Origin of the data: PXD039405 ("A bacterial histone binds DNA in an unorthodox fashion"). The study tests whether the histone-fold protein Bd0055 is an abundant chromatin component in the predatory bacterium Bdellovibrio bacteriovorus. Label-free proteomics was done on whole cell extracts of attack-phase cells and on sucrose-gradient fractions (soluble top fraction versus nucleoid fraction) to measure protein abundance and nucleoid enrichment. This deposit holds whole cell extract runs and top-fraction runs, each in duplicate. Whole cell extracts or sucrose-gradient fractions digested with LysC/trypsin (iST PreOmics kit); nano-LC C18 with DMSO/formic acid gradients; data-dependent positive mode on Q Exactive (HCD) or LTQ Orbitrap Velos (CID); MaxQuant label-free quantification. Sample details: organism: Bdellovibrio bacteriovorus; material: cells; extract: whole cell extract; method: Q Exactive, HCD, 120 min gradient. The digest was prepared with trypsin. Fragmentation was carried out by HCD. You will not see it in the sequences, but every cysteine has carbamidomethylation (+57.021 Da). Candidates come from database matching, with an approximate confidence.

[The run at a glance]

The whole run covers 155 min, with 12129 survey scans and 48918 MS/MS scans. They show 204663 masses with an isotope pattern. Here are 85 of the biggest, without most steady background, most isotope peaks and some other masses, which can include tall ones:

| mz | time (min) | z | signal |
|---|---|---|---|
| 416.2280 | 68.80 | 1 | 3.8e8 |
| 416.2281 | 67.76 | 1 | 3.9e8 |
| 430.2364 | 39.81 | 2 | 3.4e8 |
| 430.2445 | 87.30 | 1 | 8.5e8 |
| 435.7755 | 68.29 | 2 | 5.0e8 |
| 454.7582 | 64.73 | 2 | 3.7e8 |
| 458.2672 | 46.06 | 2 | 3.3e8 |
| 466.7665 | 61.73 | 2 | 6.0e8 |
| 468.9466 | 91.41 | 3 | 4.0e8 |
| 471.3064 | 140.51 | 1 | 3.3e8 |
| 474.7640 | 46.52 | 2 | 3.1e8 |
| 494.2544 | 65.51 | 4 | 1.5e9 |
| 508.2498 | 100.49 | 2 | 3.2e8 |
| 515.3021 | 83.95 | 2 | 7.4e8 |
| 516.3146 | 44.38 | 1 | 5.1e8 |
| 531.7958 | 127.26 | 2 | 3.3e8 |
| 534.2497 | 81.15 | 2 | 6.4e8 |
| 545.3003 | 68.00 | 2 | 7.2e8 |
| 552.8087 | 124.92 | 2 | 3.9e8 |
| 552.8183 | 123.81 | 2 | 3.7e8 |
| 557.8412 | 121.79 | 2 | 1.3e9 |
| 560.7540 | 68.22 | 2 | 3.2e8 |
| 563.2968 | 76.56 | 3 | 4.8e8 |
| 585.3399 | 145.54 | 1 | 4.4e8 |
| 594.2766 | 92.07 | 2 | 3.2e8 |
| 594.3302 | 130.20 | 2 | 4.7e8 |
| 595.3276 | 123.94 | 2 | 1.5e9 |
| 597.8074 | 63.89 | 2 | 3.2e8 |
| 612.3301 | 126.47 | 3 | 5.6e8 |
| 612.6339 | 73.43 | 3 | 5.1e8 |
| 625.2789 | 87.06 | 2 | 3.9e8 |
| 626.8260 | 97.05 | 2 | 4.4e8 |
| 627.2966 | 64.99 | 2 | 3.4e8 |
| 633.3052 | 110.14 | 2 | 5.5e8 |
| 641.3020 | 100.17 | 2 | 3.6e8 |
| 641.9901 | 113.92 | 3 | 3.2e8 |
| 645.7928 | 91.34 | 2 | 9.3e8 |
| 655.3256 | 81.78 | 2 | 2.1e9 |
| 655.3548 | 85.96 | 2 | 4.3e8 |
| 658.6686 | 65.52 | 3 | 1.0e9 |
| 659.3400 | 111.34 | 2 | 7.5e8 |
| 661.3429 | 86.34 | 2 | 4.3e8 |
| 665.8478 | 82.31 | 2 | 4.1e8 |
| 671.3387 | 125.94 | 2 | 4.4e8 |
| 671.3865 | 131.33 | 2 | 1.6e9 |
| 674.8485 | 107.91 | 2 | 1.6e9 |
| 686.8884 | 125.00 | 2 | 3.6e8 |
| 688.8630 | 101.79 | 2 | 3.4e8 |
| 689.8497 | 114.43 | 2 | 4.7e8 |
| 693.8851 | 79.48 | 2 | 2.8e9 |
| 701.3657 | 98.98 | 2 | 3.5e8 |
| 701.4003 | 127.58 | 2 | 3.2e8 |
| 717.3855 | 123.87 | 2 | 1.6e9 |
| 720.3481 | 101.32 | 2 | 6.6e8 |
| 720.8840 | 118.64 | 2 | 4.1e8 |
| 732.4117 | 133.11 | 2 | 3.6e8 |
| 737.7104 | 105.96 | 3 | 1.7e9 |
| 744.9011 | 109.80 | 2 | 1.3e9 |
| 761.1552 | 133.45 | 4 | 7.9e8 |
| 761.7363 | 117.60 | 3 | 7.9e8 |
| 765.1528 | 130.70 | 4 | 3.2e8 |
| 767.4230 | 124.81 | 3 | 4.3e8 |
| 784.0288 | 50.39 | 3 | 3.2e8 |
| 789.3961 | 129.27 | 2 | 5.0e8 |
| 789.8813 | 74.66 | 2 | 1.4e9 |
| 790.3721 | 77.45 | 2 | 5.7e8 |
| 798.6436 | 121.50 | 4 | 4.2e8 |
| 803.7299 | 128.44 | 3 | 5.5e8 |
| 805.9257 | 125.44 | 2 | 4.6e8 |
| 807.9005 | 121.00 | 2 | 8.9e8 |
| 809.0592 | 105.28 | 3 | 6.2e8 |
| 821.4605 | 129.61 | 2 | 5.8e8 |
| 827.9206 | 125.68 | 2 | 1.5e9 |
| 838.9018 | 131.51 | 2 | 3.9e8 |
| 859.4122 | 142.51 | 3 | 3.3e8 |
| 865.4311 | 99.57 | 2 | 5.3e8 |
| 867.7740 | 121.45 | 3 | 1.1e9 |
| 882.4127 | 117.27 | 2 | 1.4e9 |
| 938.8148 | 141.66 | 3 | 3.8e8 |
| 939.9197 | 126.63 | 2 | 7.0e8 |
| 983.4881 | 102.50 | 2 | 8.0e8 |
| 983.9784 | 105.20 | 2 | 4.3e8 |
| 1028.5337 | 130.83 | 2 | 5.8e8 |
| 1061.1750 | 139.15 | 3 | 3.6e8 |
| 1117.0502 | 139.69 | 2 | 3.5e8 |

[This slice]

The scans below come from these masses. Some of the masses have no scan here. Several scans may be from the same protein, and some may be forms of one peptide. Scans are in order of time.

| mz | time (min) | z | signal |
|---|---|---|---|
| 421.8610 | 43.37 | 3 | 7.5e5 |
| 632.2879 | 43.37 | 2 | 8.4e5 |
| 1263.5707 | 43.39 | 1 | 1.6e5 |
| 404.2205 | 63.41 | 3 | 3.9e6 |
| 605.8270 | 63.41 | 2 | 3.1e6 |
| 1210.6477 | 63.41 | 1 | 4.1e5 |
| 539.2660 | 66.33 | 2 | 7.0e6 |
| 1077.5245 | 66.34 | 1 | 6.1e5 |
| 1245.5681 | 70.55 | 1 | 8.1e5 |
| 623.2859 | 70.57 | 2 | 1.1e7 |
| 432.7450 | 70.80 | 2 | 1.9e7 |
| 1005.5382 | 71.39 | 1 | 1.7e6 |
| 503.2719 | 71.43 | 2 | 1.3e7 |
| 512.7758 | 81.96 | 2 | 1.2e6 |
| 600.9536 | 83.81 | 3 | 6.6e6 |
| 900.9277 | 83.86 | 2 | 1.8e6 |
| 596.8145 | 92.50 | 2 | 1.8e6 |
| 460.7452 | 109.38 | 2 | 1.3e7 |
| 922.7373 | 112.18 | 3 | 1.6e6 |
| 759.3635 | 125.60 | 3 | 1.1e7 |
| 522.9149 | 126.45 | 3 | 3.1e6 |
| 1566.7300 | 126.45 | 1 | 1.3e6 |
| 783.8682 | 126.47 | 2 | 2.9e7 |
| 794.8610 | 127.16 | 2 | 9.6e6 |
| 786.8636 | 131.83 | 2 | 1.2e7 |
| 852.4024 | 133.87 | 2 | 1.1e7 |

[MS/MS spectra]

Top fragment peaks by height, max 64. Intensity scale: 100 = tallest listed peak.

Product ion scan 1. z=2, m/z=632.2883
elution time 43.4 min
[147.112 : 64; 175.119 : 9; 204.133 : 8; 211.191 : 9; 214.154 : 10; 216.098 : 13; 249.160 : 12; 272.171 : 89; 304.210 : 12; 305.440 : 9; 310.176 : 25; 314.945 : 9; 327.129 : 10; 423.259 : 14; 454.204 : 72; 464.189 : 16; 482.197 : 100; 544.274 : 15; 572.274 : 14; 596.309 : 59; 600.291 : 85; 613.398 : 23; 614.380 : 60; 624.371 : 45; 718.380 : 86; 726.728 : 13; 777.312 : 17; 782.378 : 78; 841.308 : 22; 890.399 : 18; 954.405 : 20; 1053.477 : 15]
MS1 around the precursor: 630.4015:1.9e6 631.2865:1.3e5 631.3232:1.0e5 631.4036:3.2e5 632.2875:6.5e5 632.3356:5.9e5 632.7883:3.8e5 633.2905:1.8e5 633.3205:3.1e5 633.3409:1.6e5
Interpreted peaks: 147.112 [y_1 +K]; 310.176 [y_2 +Y]; 423.259 [y_3 +L]; 782.378 [y_6 +PM[Oxidation]D]; 216.098 [b_3 +GGT]; 482.197 [b_5 +EH]; 841.308 [b_8 +PM[Oxidation]D]; 954.405 [b_9 +L]; 718.380 [y_6-CH4SO]; 327.129 [b_4-H2O]; 464.189 [b_5-H2O]; 777.312 [b_8-CH4SO]; 890.399 [b_9-CH4SO]; 454.204 [a_5]; 600.291 [prec-CH4SO 2+]
Peptide candidates:
1. GGTEHPM[Oxidation]DLYK: 0.99

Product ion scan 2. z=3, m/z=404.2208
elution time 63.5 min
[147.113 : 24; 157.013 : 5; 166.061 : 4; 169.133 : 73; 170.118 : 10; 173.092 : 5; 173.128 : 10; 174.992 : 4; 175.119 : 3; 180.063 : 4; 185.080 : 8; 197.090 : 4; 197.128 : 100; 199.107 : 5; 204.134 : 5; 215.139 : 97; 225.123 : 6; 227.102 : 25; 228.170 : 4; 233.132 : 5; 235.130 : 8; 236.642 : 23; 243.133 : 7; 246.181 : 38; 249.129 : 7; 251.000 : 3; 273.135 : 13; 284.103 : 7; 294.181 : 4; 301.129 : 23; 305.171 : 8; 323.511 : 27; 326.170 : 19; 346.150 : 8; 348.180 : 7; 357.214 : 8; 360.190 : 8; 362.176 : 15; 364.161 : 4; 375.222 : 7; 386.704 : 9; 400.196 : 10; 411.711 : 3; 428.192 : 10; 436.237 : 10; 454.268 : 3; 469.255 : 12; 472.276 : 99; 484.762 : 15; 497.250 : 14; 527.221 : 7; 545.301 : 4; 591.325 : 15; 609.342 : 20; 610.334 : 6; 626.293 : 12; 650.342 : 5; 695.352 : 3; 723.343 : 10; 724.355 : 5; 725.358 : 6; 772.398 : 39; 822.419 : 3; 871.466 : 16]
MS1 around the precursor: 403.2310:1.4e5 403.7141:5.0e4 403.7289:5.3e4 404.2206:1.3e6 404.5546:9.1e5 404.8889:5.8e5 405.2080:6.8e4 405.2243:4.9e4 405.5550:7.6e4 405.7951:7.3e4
Interpreted peaks: 147.113 [y_1 +K]; 246.181 [y_2 +V]; 375.222 [y_3 +E]; 472.276 [y_4 +P]; 236.642 [y_4 2+]; 305.171 [y_5 2+ +H]; 772.398 [y_6 +Y]; 386.704 [y_6 2+]; 871.466 [y_7 +V]; 436.237 [y_7 2+]; 484.762 [y_8 2+ +P]; 323.511 [y_8 3+]; 243.133 [b_2 +EI]; 228.170 [y_2-H2O]; 357.214 [y_3-H2O]; 454.268 [y_4-H2O]; 591.325 [y_5-H2O]; 225.123 [b_2-H2O]; 215.139 [a_2]; 169.133 [internal-PV-CO]; 197.128 [internal-PV]; 199.107 [internal-PE-CO]; 227.102 [internal-PE]; 273.135 [internal-YH-CO]; 301.129 [internal-YH]; 326.170 [internal-PEV]; 346.150 [internal-HPE-H2O]; 360.190 [internal-PVY]; 364.161 [internal-HPE]; 400.196 [internal-VYH]; 497.250 [internal-PVYH]; 527.221 [internal-YHPE]; 723.343 [internal-PVYHPE]
Peptide candidates:
1. EIPVYHPEVK: 0.99

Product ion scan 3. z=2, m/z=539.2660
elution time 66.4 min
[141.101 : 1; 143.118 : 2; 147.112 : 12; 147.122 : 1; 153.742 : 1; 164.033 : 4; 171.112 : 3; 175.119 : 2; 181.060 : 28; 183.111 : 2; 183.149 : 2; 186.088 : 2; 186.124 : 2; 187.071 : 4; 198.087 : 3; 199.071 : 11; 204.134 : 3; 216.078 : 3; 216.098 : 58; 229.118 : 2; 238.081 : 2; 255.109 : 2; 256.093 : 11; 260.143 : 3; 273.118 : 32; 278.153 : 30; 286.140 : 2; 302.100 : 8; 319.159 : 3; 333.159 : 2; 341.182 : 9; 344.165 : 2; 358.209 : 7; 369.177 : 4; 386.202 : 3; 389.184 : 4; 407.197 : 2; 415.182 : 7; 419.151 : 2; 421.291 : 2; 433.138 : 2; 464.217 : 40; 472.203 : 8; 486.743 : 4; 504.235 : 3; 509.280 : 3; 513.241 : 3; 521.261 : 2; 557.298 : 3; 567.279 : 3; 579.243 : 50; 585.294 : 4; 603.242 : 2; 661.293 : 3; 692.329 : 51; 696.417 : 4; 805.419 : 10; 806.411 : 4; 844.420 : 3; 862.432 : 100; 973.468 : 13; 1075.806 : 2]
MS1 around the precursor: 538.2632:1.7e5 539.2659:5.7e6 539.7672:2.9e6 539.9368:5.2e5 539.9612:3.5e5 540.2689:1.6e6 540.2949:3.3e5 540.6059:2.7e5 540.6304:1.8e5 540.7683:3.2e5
Interpreted peaks: 147.112 [y_1 +K]; 278.153 [y_2 +M]; 407.197 [y_3 +E]; 464.217 [y_4 +G]; 579.243 [y_5 +D]; 692.329 [y_6 +I]; 862.432 [y_8 +GL]; 216.098 [b_2 +SQ]; 273.118 [b_3 +G]; 386.202 [b_4 +L]; 260.143 [y_2-H2O]; 389.184 [y_3-H2O]; 844.420 [y_8-H2O]; 973.468 [y_9-NH3]; 486.743 [y_9-H2O 2+]; 198.087 [b_2-H2O]; 199.071 [b_2-NH3]; 255.109 [b_3-H2O]; 256.093 [b_3-NH3]; 369.177 [b_4-NH3]; 358.209 [a_4]; 143.118 [internal-GL-CO]; 171.112 [internal-GL]; 186.088 [internal-QG]; 187.071 [internal-GE]; 229.118 [internal-ID]; 286.140 [internal-IDG]; 302.100 [internal-DGE]; 415.182 [internal-IDGE]; 433.138 [internal-DGEM]
Peptide candidates:
1. SQGLIDGEMK: 0.99

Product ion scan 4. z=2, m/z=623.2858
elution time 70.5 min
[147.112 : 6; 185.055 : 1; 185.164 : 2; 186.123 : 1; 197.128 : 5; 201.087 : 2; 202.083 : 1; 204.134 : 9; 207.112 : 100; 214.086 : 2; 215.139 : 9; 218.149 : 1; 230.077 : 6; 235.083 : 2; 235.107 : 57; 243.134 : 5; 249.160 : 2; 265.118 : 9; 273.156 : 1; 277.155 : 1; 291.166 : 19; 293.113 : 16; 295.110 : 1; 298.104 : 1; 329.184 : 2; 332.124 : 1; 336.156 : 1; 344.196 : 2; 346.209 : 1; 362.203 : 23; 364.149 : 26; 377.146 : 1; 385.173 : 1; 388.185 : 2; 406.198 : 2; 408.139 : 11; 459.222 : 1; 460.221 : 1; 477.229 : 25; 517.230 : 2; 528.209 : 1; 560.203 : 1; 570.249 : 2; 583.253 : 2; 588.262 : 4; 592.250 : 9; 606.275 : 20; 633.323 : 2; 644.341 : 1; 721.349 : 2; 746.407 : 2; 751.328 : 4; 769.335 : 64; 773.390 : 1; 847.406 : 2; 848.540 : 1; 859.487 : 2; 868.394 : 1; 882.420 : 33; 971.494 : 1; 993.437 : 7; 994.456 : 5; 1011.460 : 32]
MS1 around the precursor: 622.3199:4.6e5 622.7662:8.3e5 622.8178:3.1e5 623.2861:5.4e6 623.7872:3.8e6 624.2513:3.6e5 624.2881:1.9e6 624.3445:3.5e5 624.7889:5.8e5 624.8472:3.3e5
Interpreted peaks: 147.112 [y_1 +K]; 204.134 [y_2 +G]; 291.166 [y_3 +S]; 362.203 [y_4 +A]; 606.275 [y_6 +ED]; 385.173 [y_7 2+ +Y]; 882.420 [y_8 +I]; 1011.460 [y_9 +E]; 235.107 [b_2 +AY]; 364.149 [b_3 +E]; 477.229 [b_4 +I]; 769.335 [b_6 +YE]; 186.123 [y_2-H2O]; 273.156 [y_3-H2O]; 344.196 [y_4-H2O]; 588.262 [y_6-H2O]; 459.222 [b_4-H2O]; 751.328 [b_6-H2O]; 207.112 [a_2]; 336.156 [a_3]; 215.139 [internal-EI-CO]; 243.134 [internal-EI]; 249.160 [internal-IY-CO]; 265.118 [internal-YE-CO]; 277.155 [internal-IY]; 293.113 [internal-YE]; 388.185 [internal-YEI-H2O]; 406.198 [internal-YEI]; 408.139 [internal-YED]
Peptide candidates:
1. AYEIYEDASGK: 0.99

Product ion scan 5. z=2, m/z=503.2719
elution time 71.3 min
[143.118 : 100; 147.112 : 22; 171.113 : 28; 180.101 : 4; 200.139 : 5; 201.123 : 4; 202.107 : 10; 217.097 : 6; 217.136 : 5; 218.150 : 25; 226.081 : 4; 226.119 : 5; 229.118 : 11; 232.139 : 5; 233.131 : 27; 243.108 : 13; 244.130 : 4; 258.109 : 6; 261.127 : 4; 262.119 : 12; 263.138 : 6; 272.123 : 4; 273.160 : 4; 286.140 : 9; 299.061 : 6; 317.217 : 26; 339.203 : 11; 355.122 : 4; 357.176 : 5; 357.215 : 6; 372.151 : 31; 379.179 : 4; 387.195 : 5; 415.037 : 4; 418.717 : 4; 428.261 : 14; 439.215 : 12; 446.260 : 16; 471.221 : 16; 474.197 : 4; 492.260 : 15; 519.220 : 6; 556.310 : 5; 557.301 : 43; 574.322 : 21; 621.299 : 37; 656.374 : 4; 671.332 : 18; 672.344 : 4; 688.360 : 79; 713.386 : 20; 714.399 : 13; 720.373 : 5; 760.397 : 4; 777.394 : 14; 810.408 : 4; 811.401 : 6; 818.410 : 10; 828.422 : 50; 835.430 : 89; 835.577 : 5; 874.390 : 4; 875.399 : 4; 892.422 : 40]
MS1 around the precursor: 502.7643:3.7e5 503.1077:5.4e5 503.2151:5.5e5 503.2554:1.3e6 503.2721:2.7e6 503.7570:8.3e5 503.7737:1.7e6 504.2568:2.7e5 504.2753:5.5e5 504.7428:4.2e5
Interpreted peaks: 147.112 [y_1 +K]; 218.150 [y_2 +A]; 317.217 [y_3 +V]; 446.260 [y_4 +E]; 574.322 [y_5 +Q]; 688.360 [y_6 +N]; 835.430 [y_7 +F]; 171.113 [b_2 +GL]; 200.139 [y_2-H2O]; 201.123 [y_2-NH3]; 556.310 [y_5-H2O]; 671.332 [y_6-NH3]; 818.410 [y_7-NH3]; 143.118 [a_2]; 229.118 [internal-EV]; 243.108 [internal-NQ]; 258.109 [internal-QE]; 262.119 [internal-FN]; 357.176 [internal-QEV]; 372.151 [internal-NQE]; 471.221 [internal-NQEV]; 519.220 [internal-FNQE]
Peptide candidates:
1. GLFNQEVAK: 0.99

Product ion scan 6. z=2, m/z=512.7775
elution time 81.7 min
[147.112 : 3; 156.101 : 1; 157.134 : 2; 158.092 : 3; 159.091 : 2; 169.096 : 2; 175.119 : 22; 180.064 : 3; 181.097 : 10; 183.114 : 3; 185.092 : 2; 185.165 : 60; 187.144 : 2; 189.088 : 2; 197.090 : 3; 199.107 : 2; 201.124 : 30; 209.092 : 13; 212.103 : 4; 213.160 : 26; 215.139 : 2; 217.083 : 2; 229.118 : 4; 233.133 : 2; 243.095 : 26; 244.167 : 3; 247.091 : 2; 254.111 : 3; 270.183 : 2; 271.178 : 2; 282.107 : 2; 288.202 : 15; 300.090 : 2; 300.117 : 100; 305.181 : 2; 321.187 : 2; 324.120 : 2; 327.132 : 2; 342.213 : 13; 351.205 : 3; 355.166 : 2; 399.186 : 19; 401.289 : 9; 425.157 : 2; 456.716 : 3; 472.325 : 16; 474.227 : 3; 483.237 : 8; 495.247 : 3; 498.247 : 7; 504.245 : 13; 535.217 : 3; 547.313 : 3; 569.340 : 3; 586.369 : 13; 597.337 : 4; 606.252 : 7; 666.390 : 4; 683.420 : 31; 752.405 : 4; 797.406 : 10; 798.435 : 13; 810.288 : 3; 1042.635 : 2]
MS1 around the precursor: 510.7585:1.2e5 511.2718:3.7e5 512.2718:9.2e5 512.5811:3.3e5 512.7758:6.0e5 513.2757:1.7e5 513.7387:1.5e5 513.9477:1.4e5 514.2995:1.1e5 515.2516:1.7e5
Interpreted peaks: 175.119 [y_1 +R]; 288.202 [y_2 +L]; 401.289 [y_3 +L]; 472.325 [y_4 +A]; 586.369 [y_5 +N]; 683.420 [y_6 +P]; 342.213 [y_6 2+]; 158.092 [y_1-NH3]; 271.178 [y_2-NH3]; 569.340 [y_5-NH3]; 666.390 [y_6-NH3]; 209.092 [b_2-H2O]; 324.120 [b_3-H2O]; 535.217 [b_5-H2O]; 606.252 [b_6-H2O]; 199.107 [a_2]; 327.132 [internal-DPN]
Peptide candidates:
1. EPDPNALLR: 0.90

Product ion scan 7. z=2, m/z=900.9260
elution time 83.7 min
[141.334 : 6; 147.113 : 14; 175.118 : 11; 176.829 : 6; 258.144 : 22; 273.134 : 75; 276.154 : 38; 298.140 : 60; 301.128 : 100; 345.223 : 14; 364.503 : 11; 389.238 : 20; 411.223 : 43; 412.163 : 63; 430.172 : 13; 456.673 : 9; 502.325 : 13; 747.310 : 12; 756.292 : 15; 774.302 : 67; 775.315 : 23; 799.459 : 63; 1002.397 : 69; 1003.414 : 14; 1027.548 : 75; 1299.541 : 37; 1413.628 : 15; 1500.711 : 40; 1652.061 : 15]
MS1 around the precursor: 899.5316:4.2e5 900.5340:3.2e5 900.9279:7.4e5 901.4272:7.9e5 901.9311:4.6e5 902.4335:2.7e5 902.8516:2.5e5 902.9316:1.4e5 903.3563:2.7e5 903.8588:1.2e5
Interpreted peaks: 147.113 [y_1 +K]; 276.154 [y_2 +E]; 389.238 [y_3 +I]; 502.325 [y_4 +L]; 799.459 [y_7 +PAE]; 1027.548 [y_9 +PM]; 1500.711 [y_13]; 301.128 [b_2 +HY]; 430.172 [b_3 +E]; 774.302 [b_6 +TNE]; 1002.397 [b_8 +PM]; 1299.541 [b_11 +PAE]; 258.144 [y_2-H2O]; 412.163 [b_3-H2O]; 756.292 [b_6-H2O]; 273.134 [a_2]; 298.140 [internal-PAE]; 411.223 [internal-PAEL]
Peptide candidates:
1. HYETNEPMPAELIEK: 0.99

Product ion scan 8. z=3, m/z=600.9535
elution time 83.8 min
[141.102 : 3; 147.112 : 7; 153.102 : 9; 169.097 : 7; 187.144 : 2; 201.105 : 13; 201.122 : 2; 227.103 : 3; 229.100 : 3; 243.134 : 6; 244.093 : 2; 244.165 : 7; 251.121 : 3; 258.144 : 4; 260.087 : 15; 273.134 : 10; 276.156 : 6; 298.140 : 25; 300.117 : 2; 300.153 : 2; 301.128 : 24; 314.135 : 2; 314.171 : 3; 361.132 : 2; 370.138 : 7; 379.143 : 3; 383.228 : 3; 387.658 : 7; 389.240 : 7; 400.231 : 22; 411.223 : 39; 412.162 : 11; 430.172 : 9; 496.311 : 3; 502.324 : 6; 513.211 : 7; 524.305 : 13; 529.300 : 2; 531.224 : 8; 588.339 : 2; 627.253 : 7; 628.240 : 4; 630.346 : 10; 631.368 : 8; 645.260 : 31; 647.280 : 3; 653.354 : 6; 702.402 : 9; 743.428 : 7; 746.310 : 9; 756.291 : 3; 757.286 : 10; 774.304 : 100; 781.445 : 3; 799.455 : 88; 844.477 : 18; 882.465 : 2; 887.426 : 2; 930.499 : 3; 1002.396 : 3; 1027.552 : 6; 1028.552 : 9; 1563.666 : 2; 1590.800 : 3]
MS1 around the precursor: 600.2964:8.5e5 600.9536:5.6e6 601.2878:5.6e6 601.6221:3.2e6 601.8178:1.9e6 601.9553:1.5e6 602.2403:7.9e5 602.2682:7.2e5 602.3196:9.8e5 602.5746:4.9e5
Same neutral mass as scan 7, at another charge and at about the same time. The peaks in common include that scan's b_6, b_8, y_1, y_2, y_3, y_4, y_7 and y_9.
Interpreted peaks: 147.112 [y_1 +K]; 276.156 [y_2 +E]; 389.240 [y_3 +I]; 502.324 [y_4 +L]; 631.368 [y_5 +E]; 702.402 [y_6 +A]; 799.455 [y_7 +P]; 400.231 [y_7 2+]; 930.499 [y_8 +M]; 1027.552 [y_9 +P]; 301.128 [b_2 +HY]; 430.172 [b_3 +E]; 531.224 [b_4 +T]; 645.260 [b_5 +N]; 774.304 [b_6 +E]; 387.658 [b_6 2+]; 1002.396 [b_8 +PM]; 258.144 [y_2-H2O]; 781.445 [y_7-H2O]; 412.162 [b_3-H2O]; 513.211 [b_4-H2O]; 627.253 [b_5-H2O]; 628.240 [b_5-NH3]; 314.135 [b_5-H2O 2+]; 756.291 [b_6-H2O]; 757.286 [b_6-NH3]; 379.143 [b_6-NH3 2+]; 273.134 [a_2]; 746.310 [a_6]; 141.102 [internal-PA-CO]; 169.097 [internal-PA]; 201.105 [internal-PM-CO]; 227.103 [internal-EP]; 229.100 [internal-PM]; 243.134 [internal-EL]; 244.093 [internal-NE]; 298.140 [internal-PAE]; 314.171 [internal-AEL]; 411.223 [internal-PAEL]; 524.305 [internal-PAELI]; 653.354 [internal-PAELIE]
Peptide candidates:
1. HYETNEPMPAELIEK: 0.99

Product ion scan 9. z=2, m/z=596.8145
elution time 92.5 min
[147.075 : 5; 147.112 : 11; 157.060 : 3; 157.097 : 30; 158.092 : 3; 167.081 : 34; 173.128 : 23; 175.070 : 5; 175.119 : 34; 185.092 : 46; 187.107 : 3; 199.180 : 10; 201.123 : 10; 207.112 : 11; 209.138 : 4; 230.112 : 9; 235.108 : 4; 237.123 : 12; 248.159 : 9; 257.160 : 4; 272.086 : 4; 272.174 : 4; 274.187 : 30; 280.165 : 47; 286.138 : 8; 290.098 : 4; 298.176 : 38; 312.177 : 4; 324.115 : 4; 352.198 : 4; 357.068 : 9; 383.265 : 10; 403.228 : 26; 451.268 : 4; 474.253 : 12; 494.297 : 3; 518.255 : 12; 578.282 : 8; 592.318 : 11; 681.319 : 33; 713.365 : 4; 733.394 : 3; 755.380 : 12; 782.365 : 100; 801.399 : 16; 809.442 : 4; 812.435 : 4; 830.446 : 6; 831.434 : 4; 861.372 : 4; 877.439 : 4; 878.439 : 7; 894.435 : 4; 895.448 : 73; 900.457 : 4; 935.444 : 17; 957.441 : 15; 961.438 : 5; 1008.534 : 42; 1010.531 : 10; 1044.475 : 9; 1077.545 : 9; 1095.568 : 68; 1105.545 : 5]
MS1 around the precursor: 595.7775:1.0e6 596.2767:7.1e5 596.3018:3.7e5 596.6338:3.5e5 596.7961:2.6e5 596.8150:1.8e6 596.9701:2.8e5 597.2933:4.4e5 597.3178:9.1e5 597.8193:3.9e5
Interpreted peaks: 175.119 [y_1 +R]; 274.187 [y_2 +V]; 403.228 [y_3 +E]; 518.255 [y_4 +D]; 681.319 [y_5 +Y]; 782.365 [y_6 +T]; 895.448 [y_7 +L]; 1008.534 [y_8 +L]; 1095.568 [y_9 +S]; 185.092 [b_2 +PS]; 298.176 [b_3 +L]; 158.092 [y_1-NH3]; 257.160 [y_2-NH3]; 877.439 [y_7-H2O]; 1077.545 [y_9-H2O]; 167.081 [b_2-H2O]; 280.165 [b_3-H2O]; 494.297 [b_5-H2O]; 157.097 [a_2]; 173.128 [internal-SL-CO]; 201.123 [internal-SL]
Peptide candidates:
1. PSLLTYDEVR: 0.99

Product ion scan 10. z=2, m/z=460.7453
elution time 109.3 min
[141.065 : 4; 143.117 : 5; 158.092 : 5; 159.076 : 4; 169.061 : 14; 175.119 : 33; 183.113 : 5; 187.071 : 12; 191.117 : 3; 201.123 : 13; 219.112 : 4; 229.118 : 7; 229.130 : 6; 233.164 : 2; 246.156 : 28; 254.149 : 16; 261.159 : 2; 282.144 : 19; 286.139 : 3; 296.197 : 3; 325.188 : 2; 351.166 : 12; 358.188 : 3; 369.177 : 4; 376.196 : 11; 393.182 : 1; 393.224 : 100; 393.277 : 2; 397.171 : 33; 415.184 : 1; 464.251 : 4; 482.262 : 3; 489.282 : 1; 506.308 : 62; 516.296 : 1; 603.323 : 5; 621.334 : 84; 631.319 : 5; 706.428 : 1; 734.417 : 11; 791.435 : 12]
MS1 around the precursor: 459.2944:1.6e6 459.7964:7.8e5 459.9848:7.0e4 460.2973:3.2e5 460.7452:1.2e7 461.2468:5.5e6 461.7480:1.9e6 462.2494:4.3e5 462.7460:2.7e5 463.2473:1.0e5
Interpreted peaks: 175.119 [y_1 +R]; 246.156 [y_2 +A]; 393.224 [y_3 +F]; 506.308 [y_4 +I]; 621.334 [y_5 +D]; 734.417 [y_6 +L]; 791.435 [y_7 +G]; 187.071 [b_2 +EG]; 415.184 [b_4 +LD]; 158.092 [y_1-NH3]; 229.130 [y_2-NH3]; 376.196 [y_3-NH3]; 489.282 [y_4-NH3]; 603.323 [y_5-H2O]; 169.061 [b_2-H2O]; 282.144 [b_3-H2O]; 397.171 [b_4-H2O]; 159.076 [a_2]; 191.117 [internal-FA-CO]; 201.123 [internal-LD-CO]; 219.112 [internal-FA]; 229.118 [internal-LD]; 233.164 [internal-IF-CO]; 261.159 [internal-IF]; 286.139 [internal-GLD]
Peptide candidates:
1. EGLDIFAR: 0.70
2. EGLDLFAR: 0.25
Leucine and isoleucine cannot be told apart here.

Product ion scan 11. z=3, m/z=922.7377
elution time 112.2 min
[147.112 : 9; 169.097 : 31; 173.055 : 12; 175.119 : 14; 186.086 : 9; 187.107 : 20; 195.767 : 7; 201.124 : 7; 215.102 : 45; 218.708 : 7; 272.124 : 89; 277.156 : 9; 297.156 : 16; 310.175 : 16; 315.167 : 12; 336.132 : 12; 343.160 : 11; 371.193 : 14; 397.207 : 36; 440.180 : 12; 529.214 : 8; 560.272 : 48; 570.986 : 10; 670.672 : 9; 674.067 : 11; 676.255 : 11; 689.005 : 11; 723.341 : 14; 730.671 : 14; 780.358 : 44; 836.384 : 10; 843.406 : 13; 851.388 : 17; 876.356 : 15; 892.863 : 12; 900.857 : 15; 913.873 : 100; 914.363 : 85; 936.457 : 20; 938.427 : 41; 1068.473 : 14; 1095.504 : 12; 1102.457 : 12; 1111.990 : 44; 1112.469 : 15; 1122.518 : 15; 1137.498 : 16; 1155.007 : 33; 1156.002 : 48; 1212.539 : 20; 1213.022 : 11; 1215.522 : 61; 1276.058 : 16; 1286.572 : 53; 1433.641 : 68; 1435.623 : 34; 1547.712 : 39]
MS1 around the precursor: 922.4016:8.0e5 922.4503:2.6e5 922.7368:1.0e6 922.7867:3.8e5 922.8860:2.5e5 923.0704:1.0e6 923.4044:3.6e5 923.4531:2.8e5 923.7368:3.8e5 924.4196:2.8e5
Interpreted peaks: 147.112 [y_1 +K]; 310.175 [y_2 +Y]; 397.207 [y_3 +S]; 560.272 [y_4 +Y]; 723.341 [y_5 +Y]; 780.358 [y_6 +G]; 851.388 [y_7 +A]; 938.427 [y_8 +S]; 1215.522 [y_11 +GGY]; 1286.572 [y_12 +A]; 1433.641 [y_13 +F]; 1155.007 [y_21 2+]; 1276.058 [y_24 2+ +GAN]; 215.102 [b_2 +VD]; 272.124 [b_3 +G]; 343.160 [b_4 +A]; 440.180 [b_5-NH3]; 187.107 [a_2]; 315.167 [a_4]; 173.055 [internal-DG]; 186.086 [internal-AN]
Peptide candidates:
1. VDGANSSCSFGHIFAGGYSAGYYSYK isolated at M+1: 0.99

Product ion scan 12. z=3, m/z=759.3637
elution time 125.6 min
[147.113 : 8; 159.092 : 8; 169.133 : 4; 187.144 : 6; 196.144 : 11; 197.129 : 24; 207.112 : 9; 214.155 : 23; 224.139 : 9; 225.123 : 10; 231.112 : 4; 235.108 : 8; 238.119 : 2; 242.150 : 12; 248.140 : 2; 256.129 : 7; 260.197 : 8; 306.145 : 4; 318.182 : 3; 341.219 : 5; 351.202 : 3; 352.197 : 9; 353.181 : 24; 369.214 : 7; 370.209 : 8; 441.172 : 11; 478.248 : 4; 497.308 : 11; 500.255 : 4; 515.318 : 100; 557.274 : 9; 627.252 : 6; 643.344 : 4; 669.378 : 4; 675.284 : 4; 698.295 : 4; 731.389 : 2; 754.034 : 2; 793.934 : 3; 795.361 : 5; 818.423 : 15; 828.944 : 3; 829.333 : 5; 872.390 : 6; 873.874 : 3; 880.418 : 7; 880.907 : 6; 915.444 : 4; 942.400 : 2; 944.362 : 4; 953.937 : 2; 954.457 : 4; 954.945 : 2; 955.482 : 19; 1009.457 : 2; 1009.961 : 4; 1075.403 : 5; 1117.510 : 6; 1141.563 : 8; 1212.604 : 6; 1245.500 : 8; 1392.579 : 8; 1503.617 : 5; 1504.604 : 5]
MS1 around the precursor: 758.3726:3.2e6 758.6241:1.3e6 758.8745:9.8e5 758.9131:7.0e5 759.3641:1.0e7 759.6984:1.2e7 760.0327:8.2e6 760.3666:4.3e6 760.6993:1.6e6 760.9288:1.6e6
Interpreted peaks: 147.113 [y_1 +K]; 260.197 [y_2 +I]; 515.318 [y_5 +PGT]; 731.389 [y_7 +TD]; 955.482 [y_9 +HS]; 478.248 [y_9 2+]; 1141.563 [y_10 +W]; 1212.604 [y_11 +A]; 795.361 [y_14 2+ +MDM]; 880.418 [y_16 2+ +GL]; 953.937 [y_17 2+ +F]; 242.150 [b_2 +QL]; 370.209 [b_3 +Q]; 818.423 [b_7]; 497.308 [y_5-H2O]; 1009.457 [y_18-NH3 2+]; 224.139 [b_2-H2O]; 225.123 [b_2-NH3]; 352.197 [b_3-H2O]; 353.181 [b_3-NH3]; 500.255 [b_4-NH3]; 557.274 [b_5-NH3]; 669.378 [b_6-H2O]; 915.444 [b_8-H2O]; 1117.510 [b_10-H2O]; 872.390 [b_15-H2O 2+]; 214.155 [a_2]; 238.119 [internal-PGT-H2O]; 256.129 [internal-PGT]; 318.182 [internal-FGL]; 369.214 [internal-PGTI]; 441.172 [internal-HSTD]; 159.092 [W immonium]; 1009.961 [y_18-NH3 2+ isotope]
Peptide candidates:
1. QLQFGLMDMAWHSTDPGTIK: 0.99

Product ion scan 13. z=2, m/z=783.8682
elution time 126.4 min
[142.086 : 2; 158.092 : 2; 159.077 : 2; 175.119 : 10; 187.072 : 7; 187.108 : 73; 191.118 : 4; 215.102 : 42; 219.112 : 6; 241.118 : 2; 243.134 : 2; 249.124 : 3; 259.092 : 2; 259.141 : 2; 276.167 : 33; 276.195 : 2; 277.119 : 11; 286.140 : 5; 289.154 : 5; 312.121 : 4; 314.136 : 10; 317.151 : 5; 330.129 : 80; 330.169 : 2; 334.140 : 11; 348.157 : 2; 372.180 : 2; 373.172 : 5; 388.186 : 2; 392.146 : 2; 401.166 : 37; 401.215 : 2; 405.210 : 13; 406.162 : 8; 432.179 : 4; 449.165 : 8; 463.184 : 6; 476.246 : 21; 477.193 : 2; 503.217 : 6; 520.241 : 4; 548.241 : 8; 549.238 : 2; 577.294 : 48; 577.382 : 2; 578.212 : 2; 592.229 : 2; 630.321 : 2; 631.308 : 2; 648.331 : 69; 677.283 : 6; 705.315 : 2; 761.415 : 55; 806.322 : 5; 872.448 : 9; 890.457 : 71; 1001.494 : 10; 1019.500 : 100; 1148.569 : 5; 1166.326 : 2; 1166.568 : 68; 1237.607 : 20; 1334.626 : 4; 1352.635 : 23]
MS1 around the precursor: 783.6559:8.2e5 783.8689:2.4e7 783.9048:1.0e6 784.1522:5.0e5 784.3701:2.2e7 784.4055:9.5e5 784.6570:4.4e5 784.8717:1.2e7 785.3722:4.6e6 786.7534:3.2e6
Interpreted peaks: 175.119 [y_1 +R]; 276.167 [y_2 +T]; 405.210 [y_3 +E]; 476.246 [y_4 +A]; 577.294 [y_5 +T]; 648.331 [y_6 +A]; 761.415 [y_7 +L]; 890.457 [y_8 +E]; 1019.500 [y_9 +E]; 1166.568 [y_10 +F]; 1237.607 [y_11 +A]; 1352.635 [y_12 +D]; 215.102 [b_2 +DV]; 330.129 [b_3 +D]; 401.166 [b_4 +A]; 677.283 [b_6 +FE]; 806.322 [b_7 +E]; 158.092 [y_1-NH3]; 259.141 [y_2-NH3]; 388.186 [y_3-NH3]; 630.321 [y_6-H2O]; 631.308 [y_6-NH3]; 872.448 [y_8-H2O]; 1001.494 [y_9-H2O]; 1334.626 [y_12-H2O]; 312.121 [b_3-H2O]; 187.108 [a_2]; 373.172 [a_4]; 159.077 [internal-DA-CO]; 187.072 [internal-DA]; 191.118 [internal-AF-CO]; 219.112 [internal-AF]; 243.134 [internal-EL]; 249.124 [internal-FE-CO]; 259.092 [internal-EE]; 277.119 [internal-FE]; 286.140 [internal-VDA]; 334.140 [internal-DAF]; 348.157 [internal-AFE]; 372.180 [internal-EEL]; 406.162 [internal-FEE]; 463.184 [internal-DAFE]
Peptide candidates:
1. DVDAFEELATAETR: 0.99

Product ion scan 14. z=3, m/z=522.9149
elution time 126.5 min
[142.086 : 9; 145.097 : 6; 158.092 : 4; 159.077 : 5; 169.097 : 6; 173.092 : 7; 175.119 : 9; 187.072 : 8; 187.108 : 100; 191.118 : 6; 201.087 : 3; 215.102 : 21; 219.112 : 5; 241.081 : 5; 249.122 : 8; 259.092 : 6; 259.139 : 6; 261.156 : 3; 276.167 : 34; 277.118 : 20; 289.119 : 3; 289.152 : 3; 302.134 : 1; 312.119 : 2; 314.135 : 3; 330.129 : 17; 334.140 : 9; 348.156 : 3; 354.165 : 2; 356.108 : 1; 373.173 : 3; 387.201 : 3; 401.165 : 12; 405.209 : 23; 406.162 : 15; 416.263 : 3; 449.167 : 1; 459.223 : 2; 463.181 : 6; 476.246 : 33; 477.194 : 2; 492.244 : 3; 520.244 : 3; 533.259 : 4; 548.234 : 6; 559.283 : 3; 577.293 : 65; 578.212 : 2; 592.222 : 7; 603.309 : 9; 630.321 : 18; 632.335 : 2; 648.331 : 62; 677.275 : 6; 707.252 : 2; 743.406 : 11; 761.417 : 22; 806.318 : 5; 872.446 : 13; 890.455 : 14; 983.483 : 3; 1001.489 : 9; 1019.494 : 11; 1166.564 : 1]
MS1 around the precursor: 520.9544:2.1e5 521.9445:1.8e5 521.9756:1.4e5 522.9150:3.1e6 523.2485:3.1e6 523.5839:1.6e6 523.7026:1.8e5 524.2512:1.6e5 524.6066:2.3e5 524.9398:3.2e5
Same neutral mass as scan 13, in a different charge state and at about the same time. Recurring here: scan 13's y_3, y_4, y_5, y_6, y_7, y_8, y_9 and y_10.
Interpreted peaks: 175.119 [y_1 +R]; 276.167 [y_2 +T]; 405.209 [y_3 +E]; 476.246 [y_4 +A]; 577.293 [y_5 +T]; 289.152 [y_5 2+]; 648.331 [y_6 +A]; 761.417 [y_7 +L]; 890.455 [y_8 +E]; 1019.494 [y_9 +E]; 1166.564 [y_10 +F]; 215.102 [b_2 +DV]; 330.129 [b_3 +D]; 401.165 [b_4 +A]; 548.234 [b_5 +F]; 677.275 [b_6 +E]; 806.318 [b_7 +E]; 158.092 [y_1-NH3]; 259.139 [y_2-NH3]; 387.201 [y_3-H2O]; 459.223 [y_4-NH3]; 559.283 [y_5-H2O]; 630.321 [y_6-H2O]; 743.406 [y_7-H2O]; 872.446 [y_8-H2O]; 1001.489 [y_9-H2O]; 312.119 [b_3-H2O]; 187.108 [a_2]; 302.134 [a_3]; 373.173 [a_4]; 520.244 [a_5]; 145.097 [internal-AT-CO]; 159.077 [internal-DA-CO]; 173.092 [internal-AT]; 187.072 [internal-DA]; 191.118 [internal-AF-CO]; 201.087 [internal-AE]; 219.112 [internal-AF]; 241.081 [internal-EE-H2O]; 249.122 [internal-FE-CO]; 259.092 [internal-EE]; 277.118 [internal-FE]; 334.140 [internal-DAF]; 348.156 [internal-AFE]; 406.162 [internal-FEE]; 463.181 [internal-DAFE]; 477.194 [internal-AFEE]
Peptide candidates:
1. DVDAFEELATAETR: 0.99

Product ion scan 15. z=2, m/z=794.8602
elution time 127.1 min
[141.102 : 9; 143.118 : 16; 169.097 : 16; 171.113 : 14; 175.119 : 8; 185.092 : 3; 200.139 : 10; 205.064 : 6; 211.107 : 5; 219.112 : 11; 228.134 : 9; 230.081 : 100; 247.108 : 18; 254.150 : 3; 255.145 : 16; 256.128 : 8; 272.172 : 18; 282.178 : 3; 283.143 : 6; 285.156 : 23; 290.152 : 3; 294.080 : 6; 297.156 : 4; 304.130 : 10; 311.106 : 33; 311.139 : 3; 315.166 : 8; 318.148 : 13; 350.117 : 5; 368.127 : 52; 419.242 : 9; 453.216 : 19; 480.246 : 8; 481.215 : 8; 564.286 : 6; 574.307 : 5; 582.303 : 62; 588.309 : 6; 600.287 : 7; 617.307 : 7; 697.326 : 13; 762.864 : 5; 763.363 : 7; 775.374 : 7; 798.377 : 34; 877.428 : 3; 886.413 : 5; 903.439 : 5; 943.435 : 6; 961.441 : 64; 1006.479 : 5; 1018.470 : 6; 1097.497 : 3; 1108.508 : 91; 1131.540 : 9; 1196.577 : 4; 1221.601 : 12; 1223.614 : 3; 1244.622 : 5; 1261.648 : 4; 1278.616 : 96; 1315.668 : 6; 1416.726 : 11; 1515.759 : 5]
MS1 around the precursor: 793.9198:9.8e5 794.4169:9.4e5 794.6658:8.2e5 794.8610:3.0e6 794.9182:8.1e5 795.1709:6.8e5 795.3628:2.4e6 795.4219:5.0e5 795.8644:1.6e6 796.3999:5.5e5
Interpreted peaks: 175.119 [y_1 +R]; 272.172 [y_2 +P]; 419.242 [y_3 +F]; 582.303 [y_4 +Y]; 697.326 [y_5 +D]; 798.377 [y_6 +T]; 961.441 [y_7 +Y]; 1108.508 [y_8 +F]; 1221.601 [y_9 +L]; 1278.616 [y_10 +G]; 311.106 [b_2 +YM[Oxidation]]; 368.127 [b_3 +G]; 481.215 [b_4 +L]; 255.145 [y_2-NH3]; 943.435 [y_7-H2O]; 247.108 [b_2-CH4SO]; 304.130 [b_3-CH4SO]; 350.117 [b_3-H2O]; 453.216 [a_4]; 762.864 [prec-CH4SO 2+]; 143.118 [internal-GL-CO]; 171.113 [internal-GL]; 205.064 [internal-M[Oxidation]G]; 283.143 [internal-FY-CO]; 311.139 [internal-FY]; 318.148 [internal-M[Oxidation]GL]; 763.363 [prec-CH4SO 2+ isotope]
Peptide candidates:
1. YM[Oxidation]GLFYTDYFPR: 0.99

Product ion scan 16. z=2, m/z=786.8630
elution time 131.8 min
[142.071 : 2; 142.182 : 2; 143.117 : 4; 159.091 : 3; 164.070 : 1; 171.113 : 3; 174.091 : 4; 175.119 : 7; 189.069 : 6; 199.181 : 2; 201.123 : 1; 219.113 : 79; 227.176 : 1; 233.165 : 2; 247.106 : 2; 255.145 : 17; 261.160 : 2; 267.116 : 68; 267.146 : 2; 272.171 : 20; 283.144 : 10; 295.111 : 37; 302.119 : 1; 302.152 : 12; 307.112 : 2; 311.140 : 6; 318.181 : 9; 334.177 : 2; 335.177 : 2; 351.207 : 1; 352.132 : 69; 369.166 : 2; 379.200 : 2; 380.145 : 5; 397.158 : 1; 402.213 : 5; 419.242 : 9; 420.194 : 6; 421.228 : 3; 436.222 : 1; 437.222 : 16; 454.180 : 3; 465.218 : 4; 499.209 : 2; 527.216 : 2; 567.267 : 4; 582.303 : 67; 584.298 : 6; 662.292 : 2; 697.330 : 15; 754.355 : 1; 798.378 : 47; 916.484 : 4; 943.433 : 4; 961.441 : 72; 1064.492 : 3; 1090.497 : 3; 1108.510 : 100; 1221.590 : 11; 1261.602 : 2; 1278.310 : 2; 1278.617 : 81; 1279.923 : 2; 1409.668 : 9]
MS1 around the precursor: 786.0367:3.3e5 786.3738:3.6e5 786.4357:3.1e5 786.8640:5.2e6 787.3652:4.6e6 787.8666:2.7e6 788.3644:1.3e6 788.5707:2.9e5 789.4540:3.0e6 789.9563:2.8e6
Compared with scan 15, the neutral mass is about 15.99 Da lighter. Recurring here: that scan's y_3, y_4, y_5, y_6, y_7, y_8, y_9 and y_10. Shifted by that mass: that scan's b_2 to 295.111, b_3 to 352.132, b_4 to 465.218.
Interpreted peaks: 175.119 [y_1 +R]; 272.171 [y_2 +P]; 419.242 [y_3 +F]; 582.303 [y_4 +Y]; 697.330 [y_5 +D]; 798.378 [y_6 +T]; 961.441 [y_7 +Y]; 1108.510 [y_8 +F]; 1221.590 [y_9 +L]; 1278.617 [y_10 +G]; 295.111 [b_2 +YM]; 352.132 [b_3 +G]; 465.218 [b_4 +L]; 255.145 [y_2-NH3]; 402.213 [y_3-NH3]; 943.433 [y_7-H2O]; 1090.497 [y_8-H2O]; 267.116 [a_2]; 437.222 [a_4]; 143.117 [internal-GL-CO]; 171.113 [internal-GL]; 189.069 [internal-MG]; 233.165 [internal-LF-CO]; 261.160 [internal-LF]; 283.144 [internal-FY-CO]; 302.152 [internal-MGL]; 311.140 [internal-FY]; 318.181 [internal-GLF]; 380.145 [internal-YTD]; 527.216 [internal-FYTD]
Peptide candidates:
1. YMGLFYTDYFPR: 0.99

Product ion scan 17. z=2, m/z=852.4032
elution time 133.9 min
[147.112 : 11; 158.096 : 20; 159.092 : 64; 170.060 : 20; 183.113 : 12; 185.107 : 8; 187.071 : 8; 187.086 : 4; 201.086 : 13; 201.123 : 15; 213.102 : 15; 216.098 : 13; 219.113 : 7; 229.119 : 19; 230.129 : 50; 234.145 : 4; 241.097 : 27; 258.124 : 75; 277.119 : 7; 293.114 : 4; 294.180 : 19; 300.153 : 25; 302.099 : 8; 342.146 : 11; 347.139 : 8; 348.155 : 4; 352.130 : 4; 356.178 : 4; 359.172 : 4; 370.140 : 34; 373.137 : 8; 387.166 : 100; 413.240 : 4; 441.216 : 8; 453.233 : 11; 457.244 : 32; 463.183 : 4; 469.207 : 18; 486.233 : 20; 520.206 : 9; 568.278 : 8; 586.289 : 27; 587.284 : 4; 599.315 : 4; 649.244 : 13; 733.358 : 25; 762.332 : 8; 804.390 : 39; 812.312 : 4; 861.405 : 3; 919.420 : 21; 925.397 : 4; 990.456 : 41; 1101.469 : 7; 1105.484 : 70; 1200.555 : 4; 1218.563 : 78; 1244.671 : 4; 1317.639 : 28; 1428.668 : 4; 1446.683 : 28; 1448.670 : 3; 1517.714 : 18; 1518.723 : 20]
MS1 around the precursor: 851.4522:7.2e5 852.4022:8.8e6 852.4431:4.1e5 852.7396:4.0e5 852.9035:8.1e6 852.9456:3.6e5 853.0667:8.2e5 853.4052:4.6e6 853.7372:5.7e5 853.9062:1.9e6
Interpreted peaks: 147.112 [y_1 +K]; 294.180 [y_2 +F]; 457.244 [y_3 +Y]; 586.289 [y_4 +E]; 733.358 [y_5 +F]; 804.390 [y_6 +A]; 919.420 [y_7 +D]; 990.456 [y_8 +A]; 1105.484 [y_9 +D]; 1218.563 [y_10 +L]; 1317.639 [y_11 +V]; 1446.683 [y_12 +E]; 1517.714 [y_13 +A]; 258.124 [b_2 +WA]; 387.166 [b_3 +E]; 486.233 [b_4 +V]; 599.315 [b_5 +L]; 568.278 [y_4-H2O]; 1200.555 [y_10-H2O]; 1428.668 [y_12-H2O]; 230.129 [a_2]; 359.172 [a_3]; 187.071 [internal-DA]; 201.086 [internal-AE]; 201.123 [internal-EV-CO]; 219.113 [internal-AF]; 229.119 [internal-EV]; 277.119 [internal-FE]; 293.114 [internal-EY]; 300.153 [internal-AEV]; 302.099 [internal-DAD]; 348.155 [internal-AFE]; 373.137 [internal-DADA]; 413.240 [internal-AEVL]; 463.183 [internal-DAFE]; 159.092 [W immonium]; 1518.723 [y_13 isotope]
Peptide candidates:
1. WAEVLDADAFEYFK: 0.99

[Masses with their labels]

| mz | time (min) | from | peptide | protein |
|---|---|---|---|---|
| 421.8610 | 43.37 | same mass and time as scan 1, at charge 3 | GGTEHPM[Oxidation]DLYK | dcp |
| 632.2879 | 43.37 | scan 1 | GGTEHPM[Oxidation]DLYK | dcp |
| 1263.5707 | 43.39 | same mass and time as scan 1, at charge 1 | GGTEHPM[Oxidation]DLYK | dcp |
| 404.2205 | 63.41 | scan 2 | EIPVYHPEVK | dcp |
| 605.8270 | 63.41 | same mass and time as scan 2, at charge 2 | EIPVYHPEVK | dcp |
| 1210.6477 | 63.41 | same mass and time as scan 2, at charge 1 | EIPVYHPEVK | dcp |
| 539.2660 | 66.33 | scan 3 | SQGLIDGEMK | dcp |
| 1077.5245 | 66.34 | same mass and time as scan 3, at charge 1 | SQGLIDGEMK | dcp |
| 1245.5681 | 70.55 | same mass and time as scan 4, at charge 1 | AYEIYEDASGK | dcp |
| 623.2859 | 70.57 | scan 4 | AYEIYEDASGK | dcp |
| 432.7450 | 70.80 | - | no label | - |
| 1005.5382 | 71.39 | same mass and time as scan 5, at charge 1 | GLFNQEVAK | dcp |
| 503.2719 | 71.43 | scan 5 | GLFNQEVAK | dcp |
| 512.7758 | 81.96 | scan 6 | EPDPNALLR | dcp |
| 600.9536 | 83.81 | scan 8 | HYETNEPMPAELIEK | dcp |
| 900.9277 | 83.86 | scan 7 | HYETNEPMPAELIEK | dcp |
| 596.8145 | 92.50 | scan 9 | PSLLTYDEVR | dcp |
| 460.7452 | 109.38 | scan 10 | EGLDIFAR (I or L uncertain) | dcp |
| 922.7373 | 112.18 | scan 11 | VDGANSSCSFGHIFAGGYSAGYYSYK isolated at M+1 | dcp |
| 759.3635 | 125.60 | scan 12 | QLQFGLMDMAWHSTDPGTIK | dcp |
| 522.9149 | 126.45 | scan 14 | DVDAFEELATAETR | dcp |
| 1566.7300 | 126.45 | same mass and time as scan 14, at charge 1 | DVDAFEELATAETR | dcp |
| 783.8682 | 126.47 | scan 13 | DVDAFEELATAETR | dcp |
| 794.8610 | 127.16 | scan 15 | YM[Oxidation]GLFYTDYFPR | dcp |
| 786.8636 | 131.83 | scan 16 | YMGLFYTDYFPR | dcp |
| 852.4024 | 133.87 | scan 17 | WAEVLDADAFEYFK | dcp |

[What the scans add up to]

- Scans 1, 2, 3, 4, 5, 6, 7, 8, 9, 10, 11, 12, 13, 14, 15, 16 and 17: 14 peptides of Peptidyl-dipeptidase (dcp, Q6MII6). These scans cover residues 385-417, 431-440, 458-467, 514-536, 552-585, 590-629, 632-640, 650-660 and 666-674 of its 679 residues.